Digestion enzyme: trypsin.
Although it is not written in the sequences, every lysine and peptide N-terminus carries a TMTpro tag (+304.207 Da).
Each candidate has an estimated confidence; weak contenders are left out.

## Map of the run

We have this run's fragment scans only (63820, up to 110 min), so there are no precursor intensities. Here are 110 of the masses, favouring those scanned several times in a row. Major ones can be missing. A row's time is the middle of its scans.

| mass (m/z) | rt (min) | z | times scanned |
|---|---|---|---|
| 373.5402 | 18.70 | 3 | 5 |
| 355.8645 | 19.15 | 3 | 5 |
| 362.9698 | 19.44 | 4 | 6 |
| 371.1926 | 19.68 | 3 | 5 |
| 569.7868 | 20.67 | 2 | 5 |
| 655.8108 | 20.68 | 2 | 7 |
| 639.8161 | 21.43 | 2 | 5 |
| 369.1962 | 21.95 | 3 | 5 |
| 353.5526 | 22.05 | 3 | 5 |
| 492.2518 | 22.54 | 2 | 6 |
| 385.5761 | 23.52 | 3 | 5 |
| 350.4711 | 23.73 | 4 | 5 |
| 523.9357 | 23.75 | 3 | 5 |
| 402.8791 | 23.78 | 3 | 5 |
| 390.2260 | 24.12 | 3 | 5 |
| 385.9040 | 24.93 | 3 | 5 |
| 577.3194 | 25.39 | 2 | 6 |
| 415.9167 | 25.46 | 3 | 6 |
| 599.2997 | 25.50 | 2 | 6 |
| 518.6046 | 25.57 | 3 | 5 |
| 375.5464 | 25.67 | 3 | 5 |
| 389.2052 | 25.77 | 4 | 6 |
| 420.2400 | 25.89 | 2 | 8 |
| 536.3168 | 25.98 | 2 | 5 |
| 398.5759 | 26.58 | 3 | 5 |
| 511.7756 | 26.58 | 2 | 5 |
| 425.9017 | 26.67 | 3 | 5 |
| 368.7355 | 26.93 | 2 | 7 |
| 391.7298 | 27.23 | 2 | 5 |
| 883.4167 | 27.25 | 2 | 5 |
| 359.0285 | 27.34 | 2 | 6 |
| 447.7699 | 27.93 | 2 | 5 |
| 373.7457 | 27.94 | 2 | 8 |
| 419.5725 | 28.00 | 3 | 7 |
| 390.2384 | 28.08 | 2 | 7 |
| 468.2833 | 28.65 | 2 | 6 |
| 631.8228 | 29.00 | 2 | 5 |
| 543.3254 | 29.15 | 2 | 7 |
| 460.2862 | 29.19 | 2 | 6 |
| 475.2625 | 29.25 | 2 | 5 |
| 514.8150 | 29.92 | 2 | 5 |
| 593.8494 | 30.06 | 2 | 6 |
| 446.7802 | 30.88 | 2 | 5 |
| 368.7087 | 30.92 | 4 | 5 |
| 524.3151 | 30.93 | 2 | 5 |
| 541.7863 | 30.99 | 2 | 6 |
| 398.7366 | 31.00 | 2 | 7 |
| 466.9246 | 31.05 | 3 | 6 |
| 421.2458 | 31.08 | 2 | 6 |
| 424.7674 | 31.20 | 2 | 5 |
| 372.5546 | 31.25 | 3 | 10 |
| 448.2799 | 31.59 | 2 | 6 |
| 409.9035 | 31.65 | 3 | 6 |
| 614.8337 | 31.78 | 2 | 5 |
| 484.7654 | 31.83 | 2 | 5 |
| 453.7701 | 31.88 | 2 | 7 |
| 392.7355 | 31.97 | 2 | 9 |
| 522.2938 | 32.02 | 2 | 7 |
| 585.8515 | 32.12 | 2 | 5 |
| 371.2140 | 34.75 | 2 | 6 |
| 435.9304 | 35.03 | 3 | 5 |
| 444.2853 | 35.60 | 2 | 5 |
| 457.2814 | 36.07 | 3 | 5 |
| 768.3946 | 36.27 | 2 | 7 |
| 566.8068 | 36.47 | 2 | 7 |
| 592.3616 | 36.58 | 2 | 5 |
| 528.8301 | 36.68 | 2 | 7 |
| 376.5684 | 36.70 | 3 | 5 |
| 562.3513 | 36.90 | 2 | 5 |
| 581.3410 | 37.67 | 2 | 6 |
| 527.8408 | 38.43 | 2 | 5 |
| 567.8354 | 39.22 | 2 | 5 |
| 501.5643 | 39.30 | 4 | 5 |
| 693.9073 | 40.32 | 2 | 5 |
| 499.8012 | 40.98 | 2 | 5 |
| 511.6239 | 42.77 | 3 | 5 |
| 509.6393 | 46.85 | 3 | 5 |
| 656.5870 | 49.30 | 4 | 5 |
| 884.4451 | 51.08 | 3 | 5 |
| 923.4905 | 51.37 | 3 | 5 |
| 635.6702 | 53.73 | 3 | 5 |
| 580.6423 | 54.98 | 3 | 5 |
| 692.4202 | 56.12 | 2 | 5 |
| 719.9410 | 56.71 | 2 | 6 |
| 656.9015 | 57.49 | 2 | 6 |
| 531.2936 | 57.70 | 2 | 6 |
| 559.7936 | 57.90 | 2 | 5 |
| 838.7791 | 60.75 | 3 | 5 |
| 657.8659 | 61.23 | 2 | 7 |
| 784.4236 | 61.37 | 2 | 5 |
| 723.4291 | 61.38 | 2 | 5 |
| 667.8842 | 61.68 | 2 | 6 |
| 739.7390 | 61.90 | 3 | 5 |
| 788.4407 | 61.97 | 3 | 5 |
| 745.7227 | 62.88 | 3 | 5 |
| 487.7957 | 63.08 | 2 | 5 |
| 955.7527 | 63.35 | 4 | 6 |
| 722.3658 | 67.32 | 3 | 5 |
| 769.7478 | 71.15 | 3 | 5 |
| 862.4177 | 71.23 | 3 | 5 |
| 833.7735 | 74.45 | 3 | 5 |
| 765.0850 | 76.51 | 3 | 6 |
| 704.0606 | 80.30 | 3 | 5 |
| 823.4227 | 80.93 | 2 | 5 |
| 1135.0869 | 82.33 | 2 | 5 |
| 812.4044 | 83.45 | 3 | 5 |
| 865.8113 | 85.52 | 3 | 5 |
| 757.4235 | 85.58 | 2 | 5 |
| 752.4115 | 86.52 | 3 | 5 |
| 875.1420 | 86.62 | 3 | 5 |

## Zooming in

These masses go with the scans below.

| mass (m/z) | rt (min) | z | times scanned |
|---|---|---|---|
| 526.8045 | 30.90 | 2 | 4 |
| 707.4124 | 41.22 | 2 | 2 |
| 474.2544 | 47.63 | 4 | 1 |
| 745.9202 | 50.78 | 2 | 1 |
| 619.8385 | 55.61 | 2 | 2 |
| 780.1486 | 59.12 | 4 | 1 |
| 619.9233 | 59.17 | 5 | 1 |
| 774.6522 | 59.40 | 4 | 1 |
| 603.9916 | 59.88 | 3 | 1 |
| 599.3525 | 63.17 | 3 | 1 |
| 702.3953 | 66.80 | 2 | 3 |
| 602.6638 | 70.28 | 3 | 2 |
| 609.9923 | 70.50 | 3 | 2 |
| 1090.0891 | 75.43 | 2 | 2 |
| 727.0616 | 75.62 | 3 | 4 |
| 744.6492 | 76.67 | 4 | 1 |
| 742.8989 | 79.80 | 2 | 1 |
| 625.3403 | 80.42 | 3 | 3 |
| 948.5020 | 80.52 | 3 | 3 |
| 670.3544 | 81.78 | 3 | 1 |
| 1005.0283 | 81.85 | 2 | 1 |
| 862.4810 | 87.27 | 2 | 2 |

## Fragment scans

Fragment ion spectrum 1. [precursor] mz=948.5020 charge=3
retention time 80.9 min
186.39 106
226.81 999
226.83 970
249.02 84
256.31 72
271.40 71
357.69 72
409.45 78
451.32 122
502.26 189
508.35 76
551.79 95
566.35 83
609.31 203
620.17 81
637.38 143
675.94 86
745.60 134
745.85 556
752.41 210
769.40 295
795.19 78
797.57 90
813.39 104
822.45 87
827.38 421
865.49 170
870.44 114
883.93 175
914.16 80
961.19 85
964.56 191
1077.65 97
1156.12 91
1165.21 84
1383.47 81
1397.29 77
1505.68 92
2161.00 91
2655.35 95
Identified fragments:
- 451.32: y1
- 502.26: b6++
- 551.79: b7++
- 566.35: y2
- 609.31: b8++
- 637.38: y3
- 745.85: b11++
- 752.41: y4
- 769.40: b4
- 827.38: b12++
- 865.49: y5
- 883.93: b13++
- 964.56: y6
- 1077.65: y7
Candidates, best first: {"AEYTPHVDTGDYIIVLN(+0.98)ADK": "99%"}

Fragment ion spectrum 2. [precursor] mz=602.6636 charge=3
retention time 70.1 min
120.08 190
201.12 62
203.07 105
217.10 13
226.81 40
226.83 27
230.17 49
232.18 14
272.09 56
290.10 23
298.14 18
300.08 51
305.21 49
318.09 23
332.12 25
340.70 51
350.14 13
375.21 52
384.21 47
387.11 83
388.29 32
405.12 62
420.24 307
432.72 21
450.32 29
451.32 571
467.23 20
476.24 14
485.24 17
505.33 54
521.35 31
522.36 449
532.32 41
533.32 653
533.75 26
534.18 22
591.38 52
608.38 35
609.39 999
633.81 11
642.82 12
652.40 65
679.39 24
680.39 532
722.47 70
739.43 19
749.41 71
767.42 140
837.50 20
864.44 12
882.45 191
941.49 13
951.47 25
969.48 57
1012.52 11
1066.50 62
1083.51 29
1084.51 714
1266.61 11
Identified fragments:
- 120.08: immonium F
- 201.12: internal IS
- 203.07: internal SD
- 272.09: internal SDS-H2O
- 290.10: internal SDS
- 300.08: internal DSD-H2O
- 305.21: intact tag
- 318.09: internal DSD
- 332.12: internal FSD-H2O
- 350.14: internal FSD
- 405.12: internal SDSD
- 420.24: b1
- 451.32: y1
- 505.33: a2
- 522.36: y2
- 533.32: b2
- 591.38: y3-H2O
- 609.39: y3
- 652.40: a3
- 680.39: b3
- 722.47: y4
- 739.43: a4
- 749.41: b4-H2O
- 767.42: b4
- 837.50: y5
- 864.44: b5-H2O
- 882.45: b5
- 941.49: a6
- 951.47: b6-H2O
- 969.48: b6
- 1066.50: b7-H2O
- 1084.51: b7
- 1266.61: b9-H2O
Candidates, best first: {"DIFSDSDISAK": "99%"}

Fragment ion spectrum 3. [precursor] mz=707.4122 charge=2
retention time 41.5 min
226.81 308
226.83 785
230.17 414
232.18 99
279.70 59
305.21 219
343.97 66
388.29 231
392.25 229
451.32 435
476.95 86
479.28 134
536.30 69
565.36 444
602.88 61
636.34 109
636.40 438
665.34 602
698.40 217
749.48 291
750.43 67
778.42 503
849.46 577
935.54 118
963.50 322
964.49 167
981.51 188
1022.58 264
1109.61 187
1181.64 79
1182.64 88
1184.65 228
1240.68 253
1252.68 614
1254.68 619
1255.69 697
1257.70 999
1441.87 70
Identified fragments:
- 305.21: intact tag
- 392.25: b1
- 451.32: y1
- 479.28: b2
- 536.30: b3
- 565.36: y2
- 636.40: y3
- 665.34: b4
- 698.40: parent-H2O++
- 749.48: y4
- 750.43: a5
- 778.42: b5
- 849.46: b6
- 935.54: y6
- 963.50: b7
- 1022.58: y7
Candidates, best first: {"SSGELANK": "99%"}

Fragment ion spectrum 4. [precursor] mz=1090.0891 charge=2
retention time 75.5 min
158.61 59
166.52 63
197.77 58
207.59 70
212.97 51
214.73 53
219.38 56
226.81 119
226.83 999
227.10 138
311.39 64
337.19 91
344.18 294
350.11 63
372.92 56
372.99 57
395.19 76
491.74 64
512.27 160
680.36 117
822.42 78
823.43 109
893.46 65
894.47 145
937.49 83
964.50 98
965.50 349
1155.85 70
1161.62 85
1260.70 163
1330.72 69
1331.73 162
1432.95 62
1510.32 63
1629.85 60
Identified fragments:
- 337.19: internal APAP
- 344.18: y3
- 395.19: internal PAPE
- 512.27: y5
- 680.36: y7
- 823.43: b5
- 894.47: b6
- 965.50: b7
- 1161.62: b9
- 1260.70: b10
- 1331.73: b11
Candidates, best first: {"FGQGEAAPVVAPAPAPAPEV": "90%"}

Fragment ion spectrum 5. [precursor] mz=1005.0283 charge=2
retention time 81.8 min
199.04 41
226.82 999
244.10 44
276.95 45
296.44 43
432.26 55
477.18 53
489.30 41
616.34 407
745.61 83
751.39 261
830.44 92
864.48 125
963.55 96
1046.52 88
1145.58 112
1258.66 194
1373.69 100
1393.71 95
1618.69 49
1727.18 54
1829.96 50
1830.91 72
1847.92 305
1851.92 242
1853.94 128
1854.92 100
Identified fragments:
- 489.30: b2
- 616.34: y5
- 751.39: b4
- 830.44: y7
- 864.48: b5
- 963.55: b6
- 1046.52: y9
- 1145.58: y10
- 1258.66: y11
- 1373.69: y12
- 1393.71: b10
Candidates, best first: {"PSFDIVSEVDLQEAR": "99%"}

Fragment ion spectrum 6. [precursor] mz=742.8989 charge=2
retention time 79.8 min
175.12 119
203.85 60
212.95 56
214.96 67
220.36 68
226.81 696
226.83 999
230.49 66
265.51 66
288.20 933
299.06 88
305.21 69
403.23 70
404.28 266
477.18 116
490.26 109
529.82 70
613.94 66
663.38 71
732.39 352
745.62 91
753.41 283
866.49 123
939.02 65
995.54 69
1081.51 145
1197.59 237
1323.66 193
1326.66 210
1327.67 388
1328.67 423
Identified fragments:
- 175.12: y1
- 288.20: y2
- 305.21: intact tag
- 403.23: y3
- 404.28: b1
- 490.26: y4
- 732.39: y6
- 753.41: b4
- 866.49: b5
- 995.54: b6
- 1081.51: y9
- 1197.59: b8
Candidates, best first: {"VFSDIESDLR": "99%"}

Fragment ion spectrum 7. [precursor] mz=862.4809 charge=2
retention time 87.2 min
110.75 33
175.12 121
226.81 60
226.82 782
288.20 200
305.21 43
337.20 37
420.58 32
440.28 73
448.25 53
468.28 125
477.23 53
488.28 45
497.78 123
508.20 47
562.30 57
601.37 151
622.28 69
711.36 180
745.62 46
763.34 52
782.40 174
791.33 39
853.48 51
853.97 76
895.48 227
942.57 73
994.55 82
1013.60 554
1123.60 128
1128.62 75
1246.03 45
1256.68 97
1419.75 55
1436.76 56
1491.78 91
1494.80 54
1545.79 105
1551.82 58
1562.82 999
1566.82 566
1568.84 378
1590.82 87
Identified fragments:
- 175.12: y1
- 288.20: y2
- 305.21: intact tag
- 440.28: a1
- 468.28: b1
- 488.28: y4
- 601.37: y5
- 711.36: b3
- 782.40: b4
- 853.48: parent-H2O++
- 853.97: parent-NH3++
- 895.48: b5
- 942.57: y8
- 994.55: b6
- 1013.60: y9
- 1123.60: b7
- 1128.62: y10
- 1256.68: y11
- 1436.76: b10
Candidates, best first: {"YQDALVELAELR": "99%"}

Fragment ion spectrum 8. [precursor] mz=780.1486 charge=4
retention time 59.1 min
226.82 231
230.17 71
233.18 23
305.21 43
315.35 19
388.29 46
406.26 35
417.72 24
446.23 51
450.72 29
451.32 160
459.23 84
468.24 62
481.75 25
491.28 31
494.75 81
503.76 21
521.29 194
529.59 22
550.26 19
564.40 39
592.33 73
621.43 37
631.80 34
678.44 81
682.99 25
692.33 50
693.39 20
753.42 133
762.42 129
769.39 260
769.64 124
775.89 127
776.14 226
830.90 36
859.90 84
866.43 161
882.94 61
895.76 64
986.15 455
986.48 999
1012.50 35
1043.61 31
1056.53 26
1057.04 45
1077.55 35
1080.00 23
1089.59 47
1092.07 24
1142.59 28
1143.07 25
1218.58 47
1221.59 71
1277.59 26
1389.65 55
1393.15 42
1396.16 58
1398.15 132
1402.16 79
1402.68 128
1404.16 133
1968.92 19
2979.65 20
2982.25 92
Identified fragments:
- 305.21: intact tag
- 406.26: b1
- 451.32: y1
- 521.29: b2
- 564.40: y2
- 592.33: b3
- 621.43: y3
- 678.44: y4
- 775.89: parent-NH3++++
- 776.14: parent-NH3++++ iso1
- 866.43: y22+++
- 882.94: y14++
- 1012.50: y16-NH3++
- 1043.61: y7
- 1056.53: y17++
- 1077.55: b8
- 1080.00: b18-NH3++
- 1142.59: y19++
- 1277.59: b22++
Candidates, best first: {"TDAQNTAAYIGNGDRAETYTGGLK + a sodium ion in place of a proton (+21.982 Da) (site open)": "90%"}

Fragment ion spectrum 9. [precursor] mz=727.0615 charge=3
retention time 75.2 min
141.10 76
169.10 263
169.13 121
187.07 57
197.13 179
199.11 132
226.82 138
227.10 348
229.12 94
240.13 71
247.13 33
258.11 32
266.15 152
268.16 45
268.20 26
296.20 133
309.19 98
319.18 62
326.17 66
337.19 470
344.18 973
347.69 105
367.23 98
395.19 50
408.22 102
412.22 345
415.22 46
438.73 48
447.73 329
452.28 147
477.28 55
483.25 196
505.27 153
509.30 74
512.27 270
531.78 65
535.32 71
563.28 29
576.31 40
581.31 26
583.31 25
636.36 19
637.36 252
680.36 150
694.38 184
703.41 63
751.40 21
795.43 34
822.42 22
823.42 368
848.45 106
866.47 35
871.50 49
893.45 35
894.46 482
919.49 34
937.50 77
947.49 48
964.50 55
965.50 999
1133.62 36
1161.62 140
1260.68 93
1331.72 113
The same neutral mass as scan 4, at another charge and at about the same time. Shared peaks include scan 4's b6, b7, b9, b10, b11, y3, y5 and y7.
Identified fragments:
- 141.10: internal AP-CO
- 169.10: internal AP
- 169.13: internal PV-CO
- 187.07: internal GE
- 197.13: internal PV
- 199.11: internal PE-CO
- 227.10: internal PE
- 229.12: y2-H2O
- 240.13: internal AAP
- 247.13: y2
- 258.11: internal GEA
- 266.15: internal PAP
- 268.16: internal APV
- 296.20: internal PVV
- 326.17: y3-H2O
- 337.19: internal APAP
- 344.18: y3
- 367.23: internal APVV
- 395.19: internal PAPE
- 415.22: y4
- 452.28: b1
- 505.27: internal PAPAPA
- 509.30: b2
- 512.27: y5
- 535.32: internal PVVAPA
- 563.28: internal PAPAPE
- 583.31: y6
- 637.36: b3
- 680.36: y7
- 694.38: b4
- 751.40: y8
- 795.43: a5
- 823.42: b5
- 848.45: y9
- 866.47: a6
- 894.46: b6
- 919.49: y10
- 937.50: a7
- 947.49: b7-H2O
- 965.50: b7
- 1133.62: a9
- 1161.62: b9
- 1260.68: b10
- 1331.72: b11
Candidates, best first: {"FGQGEAAPVVAPAPAPAPEV": "99%"}

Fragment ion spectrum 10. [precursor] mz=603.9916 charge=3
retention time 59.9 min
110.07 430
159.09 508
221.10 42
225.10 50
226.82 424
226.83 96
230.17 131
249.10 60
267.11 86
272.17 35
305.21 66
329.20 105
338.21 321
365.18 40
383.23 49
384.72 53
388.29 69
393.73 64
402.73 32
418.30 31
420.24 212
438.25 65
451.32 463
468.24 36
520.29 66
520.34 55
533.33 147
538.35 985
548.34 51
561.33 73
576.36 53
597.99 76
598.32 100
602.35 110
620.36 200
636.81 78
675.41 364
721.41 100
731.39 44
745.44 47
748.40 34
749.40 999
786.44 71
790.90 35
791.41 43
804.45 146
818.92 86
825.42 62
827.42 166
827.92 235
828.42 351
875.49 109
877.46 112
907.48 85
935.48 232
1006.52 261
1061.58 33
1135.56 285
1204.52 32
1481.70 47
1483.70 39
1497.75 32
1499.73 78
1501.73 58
Identified fragments:
- 110.07: immonium H
- 159.09: immonium W
- 225.10: internal HS
- 249.10: internal EH-H2O
- 267.11: internal EH
- 305.21: intact tag
- 329.20: y3-H2O++
- 338.21: y3++
- 393.73: y4-H2O++
- 402.73: y4++
- 420.24: b1
- 438.25: y5++
- 451.32: y1
- 520.34: y2-H2O
- 533.33: b2
- 538.35: y2
- 597.99: parent-H2O+++
- 598.32: parent-NH3+++
- 602.35: b3-H2O
- 620.36: b3
- 636.81: b8++
- 675.41: y3
- 721.41: a4
- 731.39: b4-H2O
- 749.40: b4
- 786.44: y4-H2O
- 804.45: y4
- 875.49: y5
- 907.48: a5
- 935.48: b5
- 1006.52: b6
- 1061.58: y6
- 1135.56: b7
Candidates, best first: {"DLSEWAEHSK": "99%"}

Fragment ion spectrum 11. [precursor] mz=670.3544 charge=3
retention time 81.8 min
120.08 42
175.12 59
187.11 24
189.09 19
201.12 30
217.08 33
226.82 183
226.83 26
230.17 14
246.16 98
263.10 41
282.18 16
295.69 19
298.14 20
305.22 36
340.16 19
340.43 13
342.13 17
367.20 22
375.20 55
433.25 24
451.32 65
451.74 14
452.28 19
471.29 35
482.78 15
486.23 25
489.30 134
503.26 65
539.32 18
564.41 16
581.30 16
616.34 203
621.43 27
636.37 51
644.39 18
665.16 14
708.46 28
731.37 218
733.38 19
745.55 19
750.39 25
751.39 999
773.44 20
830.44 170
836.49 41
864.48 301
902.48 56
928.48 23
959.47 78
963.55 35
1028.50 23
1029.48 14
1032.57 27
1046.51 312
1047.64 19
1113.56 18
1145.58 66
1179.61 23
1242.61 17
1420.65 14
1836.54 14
Same neutral mass as scan 5, in a different charge state and at about the same time. Recurring here: that scan's b2, b4, b5, b6, y5, y7, y9 and y10.
Identified fragments:
- 120.08: immonium F
- 175.12: y1
- 187.11: internal VS
- 189.09: internal SE-CO
- 217.08: internal SE
- 246.16: y2
- 263.10: internal FD
- 305.22: intact tag
- 375.20: y3
- 471.29: b2-H2O
- 486.23: y4-NH3
- 489.30: b2
- 503.26: y4
- 616.34: y5
- 636.37: b3
- 731.37: y6
- 733.38: b4-H2O
- 751.39: b4
- 830.44: y7
- 836.49: a5
- 864.48: b5
- 959.47: y8
- 963.55: b6
- 1028.50: y9-H2O
- 1029.48: y9-NH3
- 1032.57: b7-H2O
- 1046.51: y9
- 1145.58: y10
- 1179.61: b8
Candidates, best first: {"PSFDIVSEVDLQEAR": "99%"}

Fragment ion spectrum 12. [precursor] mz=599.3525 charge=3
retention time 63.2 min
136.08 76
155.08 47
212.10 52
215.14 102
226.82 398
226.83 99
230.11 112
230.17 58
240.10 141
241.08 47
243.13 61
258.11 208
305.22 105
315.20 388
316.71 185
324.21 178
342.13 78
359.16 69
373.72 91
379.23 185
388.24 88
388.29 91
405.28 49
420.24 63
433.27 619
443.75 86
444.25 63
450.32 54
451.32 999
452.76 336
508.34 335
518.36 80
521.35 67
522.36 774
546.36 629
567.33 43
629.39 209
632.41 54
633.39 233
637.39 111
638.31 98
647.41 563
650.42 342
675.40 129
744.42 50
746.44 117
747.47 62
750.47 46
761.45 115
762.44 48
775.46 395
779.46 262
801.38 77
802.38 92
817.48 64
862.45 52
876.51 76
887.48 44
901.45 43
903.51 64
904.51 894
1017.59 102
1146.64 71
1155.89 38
Identified fragments:
- 212.10: internal TQ-H2O
- 215.14: internal IT
- 230.11: internal TQ
- 240.10: internal QE-H2O
- 243.13: internal EL
- 258.11: internal QE
- 305.22: intact tag
- 359.16: internal TQE
- 405.28: a1
- 433.27: b1
- 451.32: y1
- 518.36: a2
- 522.36: y2
- 546.36: b2
- 629.39: b3-H2O
- 632.41: y3-H2O
- 633.39: y3-NH3
- 647.41: b3
- 650.42: y3
- 747.47: a4
- 761.45: y4-H2O
- 762.44: y4-NH3
- 775.46: b4
- 779.46: y4
- 876.51: a5
- 887.48: b5-NH3
- 904.51: b5
- 1017.59: b6
- 1146.64: b7
Candidates, best first: {"QITQELEQAK": "99%"}

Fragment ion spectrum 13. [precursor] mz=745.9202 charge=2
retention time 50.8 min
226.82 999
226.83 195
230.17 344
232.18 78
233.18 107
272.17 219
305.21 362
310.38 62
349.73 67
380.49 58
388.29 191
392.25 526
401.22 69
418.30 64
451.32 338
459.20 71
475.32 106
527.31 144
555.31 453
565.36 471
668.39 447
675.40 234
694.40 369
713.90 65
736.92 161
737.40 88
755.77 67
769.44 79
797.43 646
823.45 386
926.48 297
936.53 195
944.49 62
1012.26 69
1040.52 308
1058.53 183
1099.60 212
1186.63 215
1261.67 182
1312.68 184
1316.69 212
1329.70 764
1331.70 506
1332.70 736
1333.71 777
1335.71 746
Identified fragments:
- 305.21: intact tag
- 392.25: b1
- 451.32: y1
- 527.31: a2
- 555.31: b2
- 565.36: y2
- 668.39: b3
- 694.40: y3
- 736.92: parent-H2O++
- 737.40: parent-NH3++
- 769.44: a4
- 797.43: b4
- 823.45: y4
- 926.48: b5
- 936.53: y5
- 1040.52: b6
- 1099.60: y6
Candidates, best first: {"SYLEENK": "99%"}

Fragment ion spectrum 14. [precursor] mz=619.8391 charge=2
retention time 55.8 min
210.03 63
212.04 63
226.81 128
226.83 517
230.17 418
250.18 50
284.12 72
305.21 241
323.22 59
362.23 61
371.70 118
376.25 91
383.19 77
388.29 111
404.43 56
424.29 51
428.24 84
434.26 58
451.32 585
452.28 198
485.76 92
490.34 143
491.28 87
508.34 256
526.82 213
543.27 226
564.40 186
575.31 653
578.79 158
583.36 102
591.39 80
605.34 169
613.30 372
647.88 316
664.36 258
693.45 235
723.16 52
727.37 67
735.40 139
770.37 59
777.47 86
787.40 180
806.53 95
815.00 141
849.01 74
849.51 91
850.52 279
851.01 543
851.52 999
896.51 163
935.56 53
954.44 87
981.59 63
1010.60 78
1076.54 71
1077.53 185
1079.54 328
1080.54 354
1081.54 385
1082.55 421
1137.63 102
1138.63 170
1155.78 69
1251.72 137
Identified fragments:
- 305.21: intact tag
- 424.29: a1
- 452.28: b1
- 575.31: y5
- 664.36: b3
- 735.40: b4
- 770.37: y7-NH3
- 787.40: y7
Candidates, best first: {"FPDAVTER": "85%", "none of these": "15%"}

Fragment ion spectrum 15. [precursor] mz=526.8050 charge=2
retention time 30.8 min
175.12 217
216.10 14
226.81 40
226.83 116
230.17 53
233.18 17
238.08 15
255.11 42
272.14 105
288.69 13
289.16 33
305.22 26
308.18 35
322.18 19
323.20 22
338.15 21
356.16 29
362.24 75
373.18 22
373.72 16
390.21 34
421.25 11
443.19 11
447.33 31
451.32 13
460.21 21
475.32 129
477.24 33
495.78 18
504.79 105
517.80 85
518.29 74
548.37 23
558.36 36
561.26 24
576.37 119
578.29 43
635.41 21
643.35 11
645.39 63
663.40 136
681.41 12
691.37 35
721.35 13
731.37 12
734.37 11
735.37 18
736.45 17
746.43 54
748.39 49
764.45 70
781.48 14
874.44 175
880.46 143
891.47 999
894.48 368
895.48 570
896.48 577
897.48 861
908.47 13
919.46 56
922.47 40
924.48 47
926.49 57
Identified fragments:
- 175.12: y1
- 272.14: y2-NH3
- 289.16: y2
- 305.22: intact tag
- 362.24: b1
- 373.18: y3-NH3
- 390.21: y3
- 447.33: a2
- 460.21: y4-NH3
- 475.32: b2
- 477.24: y4
- 517.80: parent-H2O++
- 518.29: parent-NH3++
- 548.37: a3
- 558.36: b3-H2O
- 561.26: y5-NH3
- 576.37: b3
- 578.29: y5
- 635.41: a4
- 645.39: b4-H2O
- 663.40: b4
- 691.37: y6
- 736.45: a5
- 746.43: b5-H2O
- 764.45: b5
Candidates, best first: {"GLTSTNR": "99%"}

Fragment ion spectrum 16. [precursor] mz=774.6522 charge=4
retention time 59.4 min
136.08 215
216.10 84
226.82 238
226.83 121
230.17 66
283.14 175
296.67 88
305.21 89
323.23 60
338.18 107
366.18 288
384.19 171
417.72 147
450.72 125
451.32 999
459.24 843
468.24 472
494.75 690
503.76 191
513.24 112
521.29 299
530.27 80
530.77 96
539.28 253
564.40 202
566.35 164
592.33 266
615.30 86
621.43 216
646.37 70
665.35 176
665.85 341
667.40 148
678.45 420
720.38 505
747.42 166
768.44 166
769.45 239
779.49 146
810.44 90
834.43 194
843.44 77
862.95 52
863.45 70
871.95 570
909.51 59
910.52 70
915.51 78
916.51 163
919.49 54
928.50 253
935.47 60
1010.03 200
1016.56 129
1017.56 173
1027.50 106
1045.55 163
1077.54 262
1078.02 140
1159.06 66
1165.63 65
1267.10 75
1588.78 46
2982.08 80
Relative to scan 8, this peptide measures about 21.99 Da lighter. The peaks in common include that scan's b2, b3, b8, y1, y2, y3 and y4. Shifted by that mass, divided by the ion's charge: that scan's y14++ to 871.95, y17++ to 1045.55.
Identified fragments:
- 136.08: immonium Y
- 216.10: internal NT
- 305.21: intact tag
- 451.32: y1
- 521.29: b2
- 564.40: y2
- 592.33: b3
- 621.43: y3
- 678.45: y4
- 720.38: b4
- 779.49: y5
- 834.43: b5
- 843.44: y13++
- 862.95: y14-H2O++
- 863.45: y14-NH3++
- 871.95: y14++
- 919.49: y15-H2O++
- 928.50: y15++
- 935.47: b6
- 1010.03: y16++
- 1045.55: y17++
- 1077.54: b8
- 1159.06: b19++
Candidates, best first: {"TDAQNTAAYIGNGDRAETYTGGLK": "99%"}

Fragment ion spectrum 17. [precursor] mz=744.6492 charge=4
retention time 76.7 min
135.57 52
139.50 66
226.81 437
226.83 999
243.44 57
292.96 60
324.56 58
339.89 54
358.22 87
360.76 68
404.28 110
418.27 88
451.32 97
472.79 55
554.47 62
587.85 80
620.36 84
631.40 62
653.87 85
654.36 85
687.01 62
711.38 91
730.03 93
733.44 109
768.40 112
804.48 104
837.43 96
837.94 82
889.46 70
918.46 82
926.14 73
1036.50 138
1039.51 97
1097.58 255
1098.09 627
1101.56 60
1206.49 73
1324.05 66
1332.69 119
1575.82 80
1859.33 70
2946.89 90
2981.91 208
Identified fragments: nothing assigned
Candidates, best first: unknown

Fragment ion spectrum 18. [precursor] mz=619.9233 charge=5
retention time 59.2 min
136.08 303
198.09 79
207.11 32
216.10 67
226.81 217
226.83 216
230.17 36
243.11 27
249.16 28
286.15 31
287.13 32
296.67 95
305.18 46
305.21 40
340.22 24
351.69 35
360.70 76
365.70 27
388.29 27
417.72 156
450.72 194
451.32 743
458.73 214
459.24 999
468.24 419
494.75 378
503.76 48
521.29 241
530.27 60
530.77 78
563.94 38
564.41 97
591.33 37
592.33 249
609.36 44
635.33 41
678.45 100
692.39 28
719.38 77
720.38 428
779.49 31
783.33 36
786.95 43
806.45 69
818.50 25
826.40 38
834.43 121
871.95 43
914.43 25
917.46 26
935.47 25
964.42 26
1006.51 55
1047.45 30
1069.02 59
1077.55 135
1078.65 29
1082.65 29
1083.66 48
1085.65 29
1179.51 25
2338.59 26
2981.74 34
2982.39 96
The same neutral mass as scan 16, at another charge and at about the same time. Shared peaks include that scan's b5, b6, b8, y1, y2, y4, y5 and y14++.
Identified fragments:
- 136.08: immonium Y
- 198.09: internal TGG-H2O
- 216.10: internal TGG
- 287.13: internal NTA
- 305.21: intact tag
- 451.32: y1
- 521.29: b2
- 564.41: y2
- 592.33: b3
- 678.45: y4
- 692.39: a4
- 720.38: b4
- 779.49: y5
- 834.43: b5
- 871.95: y14++
- 917.46: b6-H2O
- 935.47: b6
- 1006.51: b7
- 1077.55: b8
Candidates, best first: {"TDAQNTAAYIGNGDRAETYTGGLK": "99%"}

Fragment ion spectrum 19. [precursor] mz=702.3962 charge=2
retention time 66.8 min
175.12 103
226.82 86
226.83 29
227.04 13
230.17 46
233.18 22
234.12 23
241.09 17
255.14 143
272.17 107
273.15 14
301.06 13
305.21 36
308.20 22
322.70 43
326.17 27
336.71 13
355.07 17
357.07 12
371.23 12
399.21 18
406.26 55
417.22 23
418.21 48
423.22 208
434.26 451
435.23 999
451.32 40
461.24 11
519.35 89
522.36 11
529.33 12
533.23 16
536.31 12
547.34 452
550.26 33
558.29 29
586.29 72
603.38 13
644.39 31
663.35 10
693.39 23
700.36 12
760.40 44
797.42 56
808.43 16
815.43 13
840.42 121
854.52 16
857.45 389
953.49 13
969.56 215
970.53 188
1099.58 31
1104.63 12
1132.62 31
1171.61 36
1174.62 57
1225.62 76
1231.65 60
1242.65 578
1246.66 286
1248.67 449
Identified fragments:
- 175.12: y1
- 255.14: y2-NH3
- 272.17: y2
- 305.21: intact tag
- 308.20: internal IPP
- 326.17: internal PLD
- 406.26: a1
- 417.22: y3-H2O
- 418.21: y3-NH3
- 423.22: internal PPLD
- 434.26: b1
- 435.23: y3
- 519.35: a2
- 529.33: b2-H2O
- 533.23: y4-NH3
- 547.34: b2
- 550.26: y4
- 586.29: internal PPLDY
- 644.39: b3
- 663.35: y5
- 693.39: parent-H2O++
- 760.40: y6
- 840.42: y7-NH3
- 854.52: b5
- 857.45: y7
- 969.56: b6
- 970.53: y8
- 1104.63: a7
- 1132.62: b7
Candidates, best first: {"EIPPLDYPR": "99%"}

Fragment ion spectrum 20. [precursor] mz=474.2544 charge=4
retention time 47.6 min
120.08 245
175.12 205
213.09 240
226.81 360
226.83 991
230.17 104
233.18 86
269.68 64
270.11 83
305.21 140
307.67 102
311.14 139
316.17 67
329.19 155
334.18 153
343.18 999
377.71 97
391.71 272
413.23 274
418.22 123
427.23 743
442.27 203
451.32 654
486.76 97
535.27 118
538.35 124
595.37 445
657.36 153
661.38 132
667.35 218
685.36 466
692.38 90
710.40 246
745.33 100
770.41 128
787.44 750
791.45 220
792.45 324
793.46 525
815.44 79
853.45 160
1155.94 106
Identified fragments:
- 120.08: immonium F
- 213.09: internal PD
- 269.68: y2++
- 270.11: internal PDG
- 305.21: intact tag
- 307.67: b3++
- 316.17: internal PAF
- 334.18: b4-H2O++
- 343.18: b4++
- 391.71: b5++
- 418.22: b6-H2O++
- 427.23: b6++
- 442.27: b1
- 451.32: y1
- 535.27: b8-H2O++
- 538.35: y2
- 595.37: y3
- 657.36: a4
- 667.35: b4-H2O
- 685.36: b4
- 692.38: y4-H2O
- 710.40: y4
- 853.45: b6
Candidates, best first: {"HN(+0.98)GAPAFSPDGSK": "95%"}

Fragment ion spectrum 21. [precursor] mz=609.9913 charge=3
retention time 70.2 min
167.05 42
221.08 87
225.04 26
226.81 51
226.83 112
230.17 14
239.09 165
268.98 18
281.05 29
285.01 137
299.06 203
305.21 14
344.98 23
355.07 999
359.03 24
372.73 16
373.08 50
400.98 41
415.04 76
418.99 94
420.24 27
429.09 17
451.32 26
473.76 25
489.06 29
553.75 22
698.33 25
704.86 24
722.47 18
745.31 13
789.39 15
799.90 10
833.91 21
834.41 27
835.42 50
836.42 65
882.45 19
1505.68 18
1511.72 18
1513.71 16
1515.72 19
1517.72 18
Identified fragments:
- 305.21: intact tag
- 420.24: b1
- 451.32: y1
- 473.76: y6++
- 704.86: y10++
- 722.47: y4
- 882.45: b5
Candidates, best first: {"DIFSDSDISAK + a sodium ion in place of a proton (+21.982 Da) (site open)": "40%", "none of these": "60%"}

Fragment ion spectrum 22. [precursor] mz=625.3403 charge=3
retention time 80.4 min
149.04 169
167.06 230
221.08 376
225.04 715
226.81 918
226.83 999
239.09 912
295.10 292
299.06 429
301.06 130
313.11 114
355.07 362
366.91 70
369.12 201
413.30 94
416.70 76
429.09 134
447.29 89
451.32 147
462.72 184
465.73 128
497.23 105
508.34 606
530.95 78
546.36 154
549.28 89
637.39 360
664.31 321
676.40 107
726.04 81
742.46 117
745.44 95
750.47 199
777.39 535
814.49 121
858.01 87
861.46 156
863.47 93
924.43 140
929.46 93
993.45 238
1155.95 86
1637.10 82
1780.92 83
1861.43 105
Identified fragments:
- 451.32: y1
- 508.34: y2
- 549.28: b2
- 637.39: y3
- 664.31: b3
- 750.47: y4
- 777.39: b4
- 924.43: b5
- 993.45: b6-H2O
Candidates, best first: {"EDDLM(+15.99)SILEGK": "99%"}

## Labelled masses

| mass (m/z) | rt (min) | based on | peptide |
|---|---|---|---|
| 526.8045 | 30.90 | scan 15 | GLTSTNR |
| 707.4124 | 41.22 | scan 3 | SSGELANK |
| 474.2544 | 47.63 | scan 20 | HN(+0.98)GAPAFSPDGSK |
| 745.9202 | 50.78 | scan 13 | SYLEENK |
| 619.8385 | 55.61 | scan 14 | FPDAVTER |
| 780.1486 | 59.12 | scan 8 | TDAQNTAAYIGNGDRAETYTGGLK and a sodium ion in place of a proton (+21.982 Da), position not fixed by the fragments |
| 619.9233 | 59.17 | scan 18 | TDAQNTAAYIGNGDRAETYTGGLK |
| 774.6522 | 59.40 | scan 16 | TDAQNTAAYIGNGDRAETYTGGLK |
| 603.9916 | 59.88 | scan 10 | DLSEWAEHSK |
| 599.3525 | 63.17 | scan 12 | QITQELEQAK |
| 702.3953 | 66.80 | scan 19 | EIPPLDYPR |
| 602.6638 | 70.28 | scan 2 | DIFSDSDISAK |
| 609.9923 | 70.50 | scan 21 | DIFSDSDISAK, carrying a sodium ion in place of a proton (+21.982 Da) at an undetermined site (only a guess) |
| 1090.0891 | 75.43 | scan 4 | FGQGEAAPVVAPAPAPAPEV |
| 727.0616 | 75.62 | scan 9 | FGQGEAAPVVAPAPAPAPEV |
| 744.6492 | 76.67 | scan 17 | unlabelled |
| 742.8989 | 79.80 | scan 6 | VFSDIESDLR |
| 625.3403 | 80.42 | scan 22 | EDDLM(+15.99)SILEGK |
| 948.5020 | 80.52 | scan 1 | AEYTPHVDTGDYIIVLN(+0.98)ADK |
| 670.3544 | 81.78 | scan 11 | PSFDIVSEVDLQEAR |
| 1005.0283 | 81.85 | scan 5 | PSFDIVSEVDLQEAR |
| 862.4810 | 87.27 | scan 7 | YQDALVELAELR |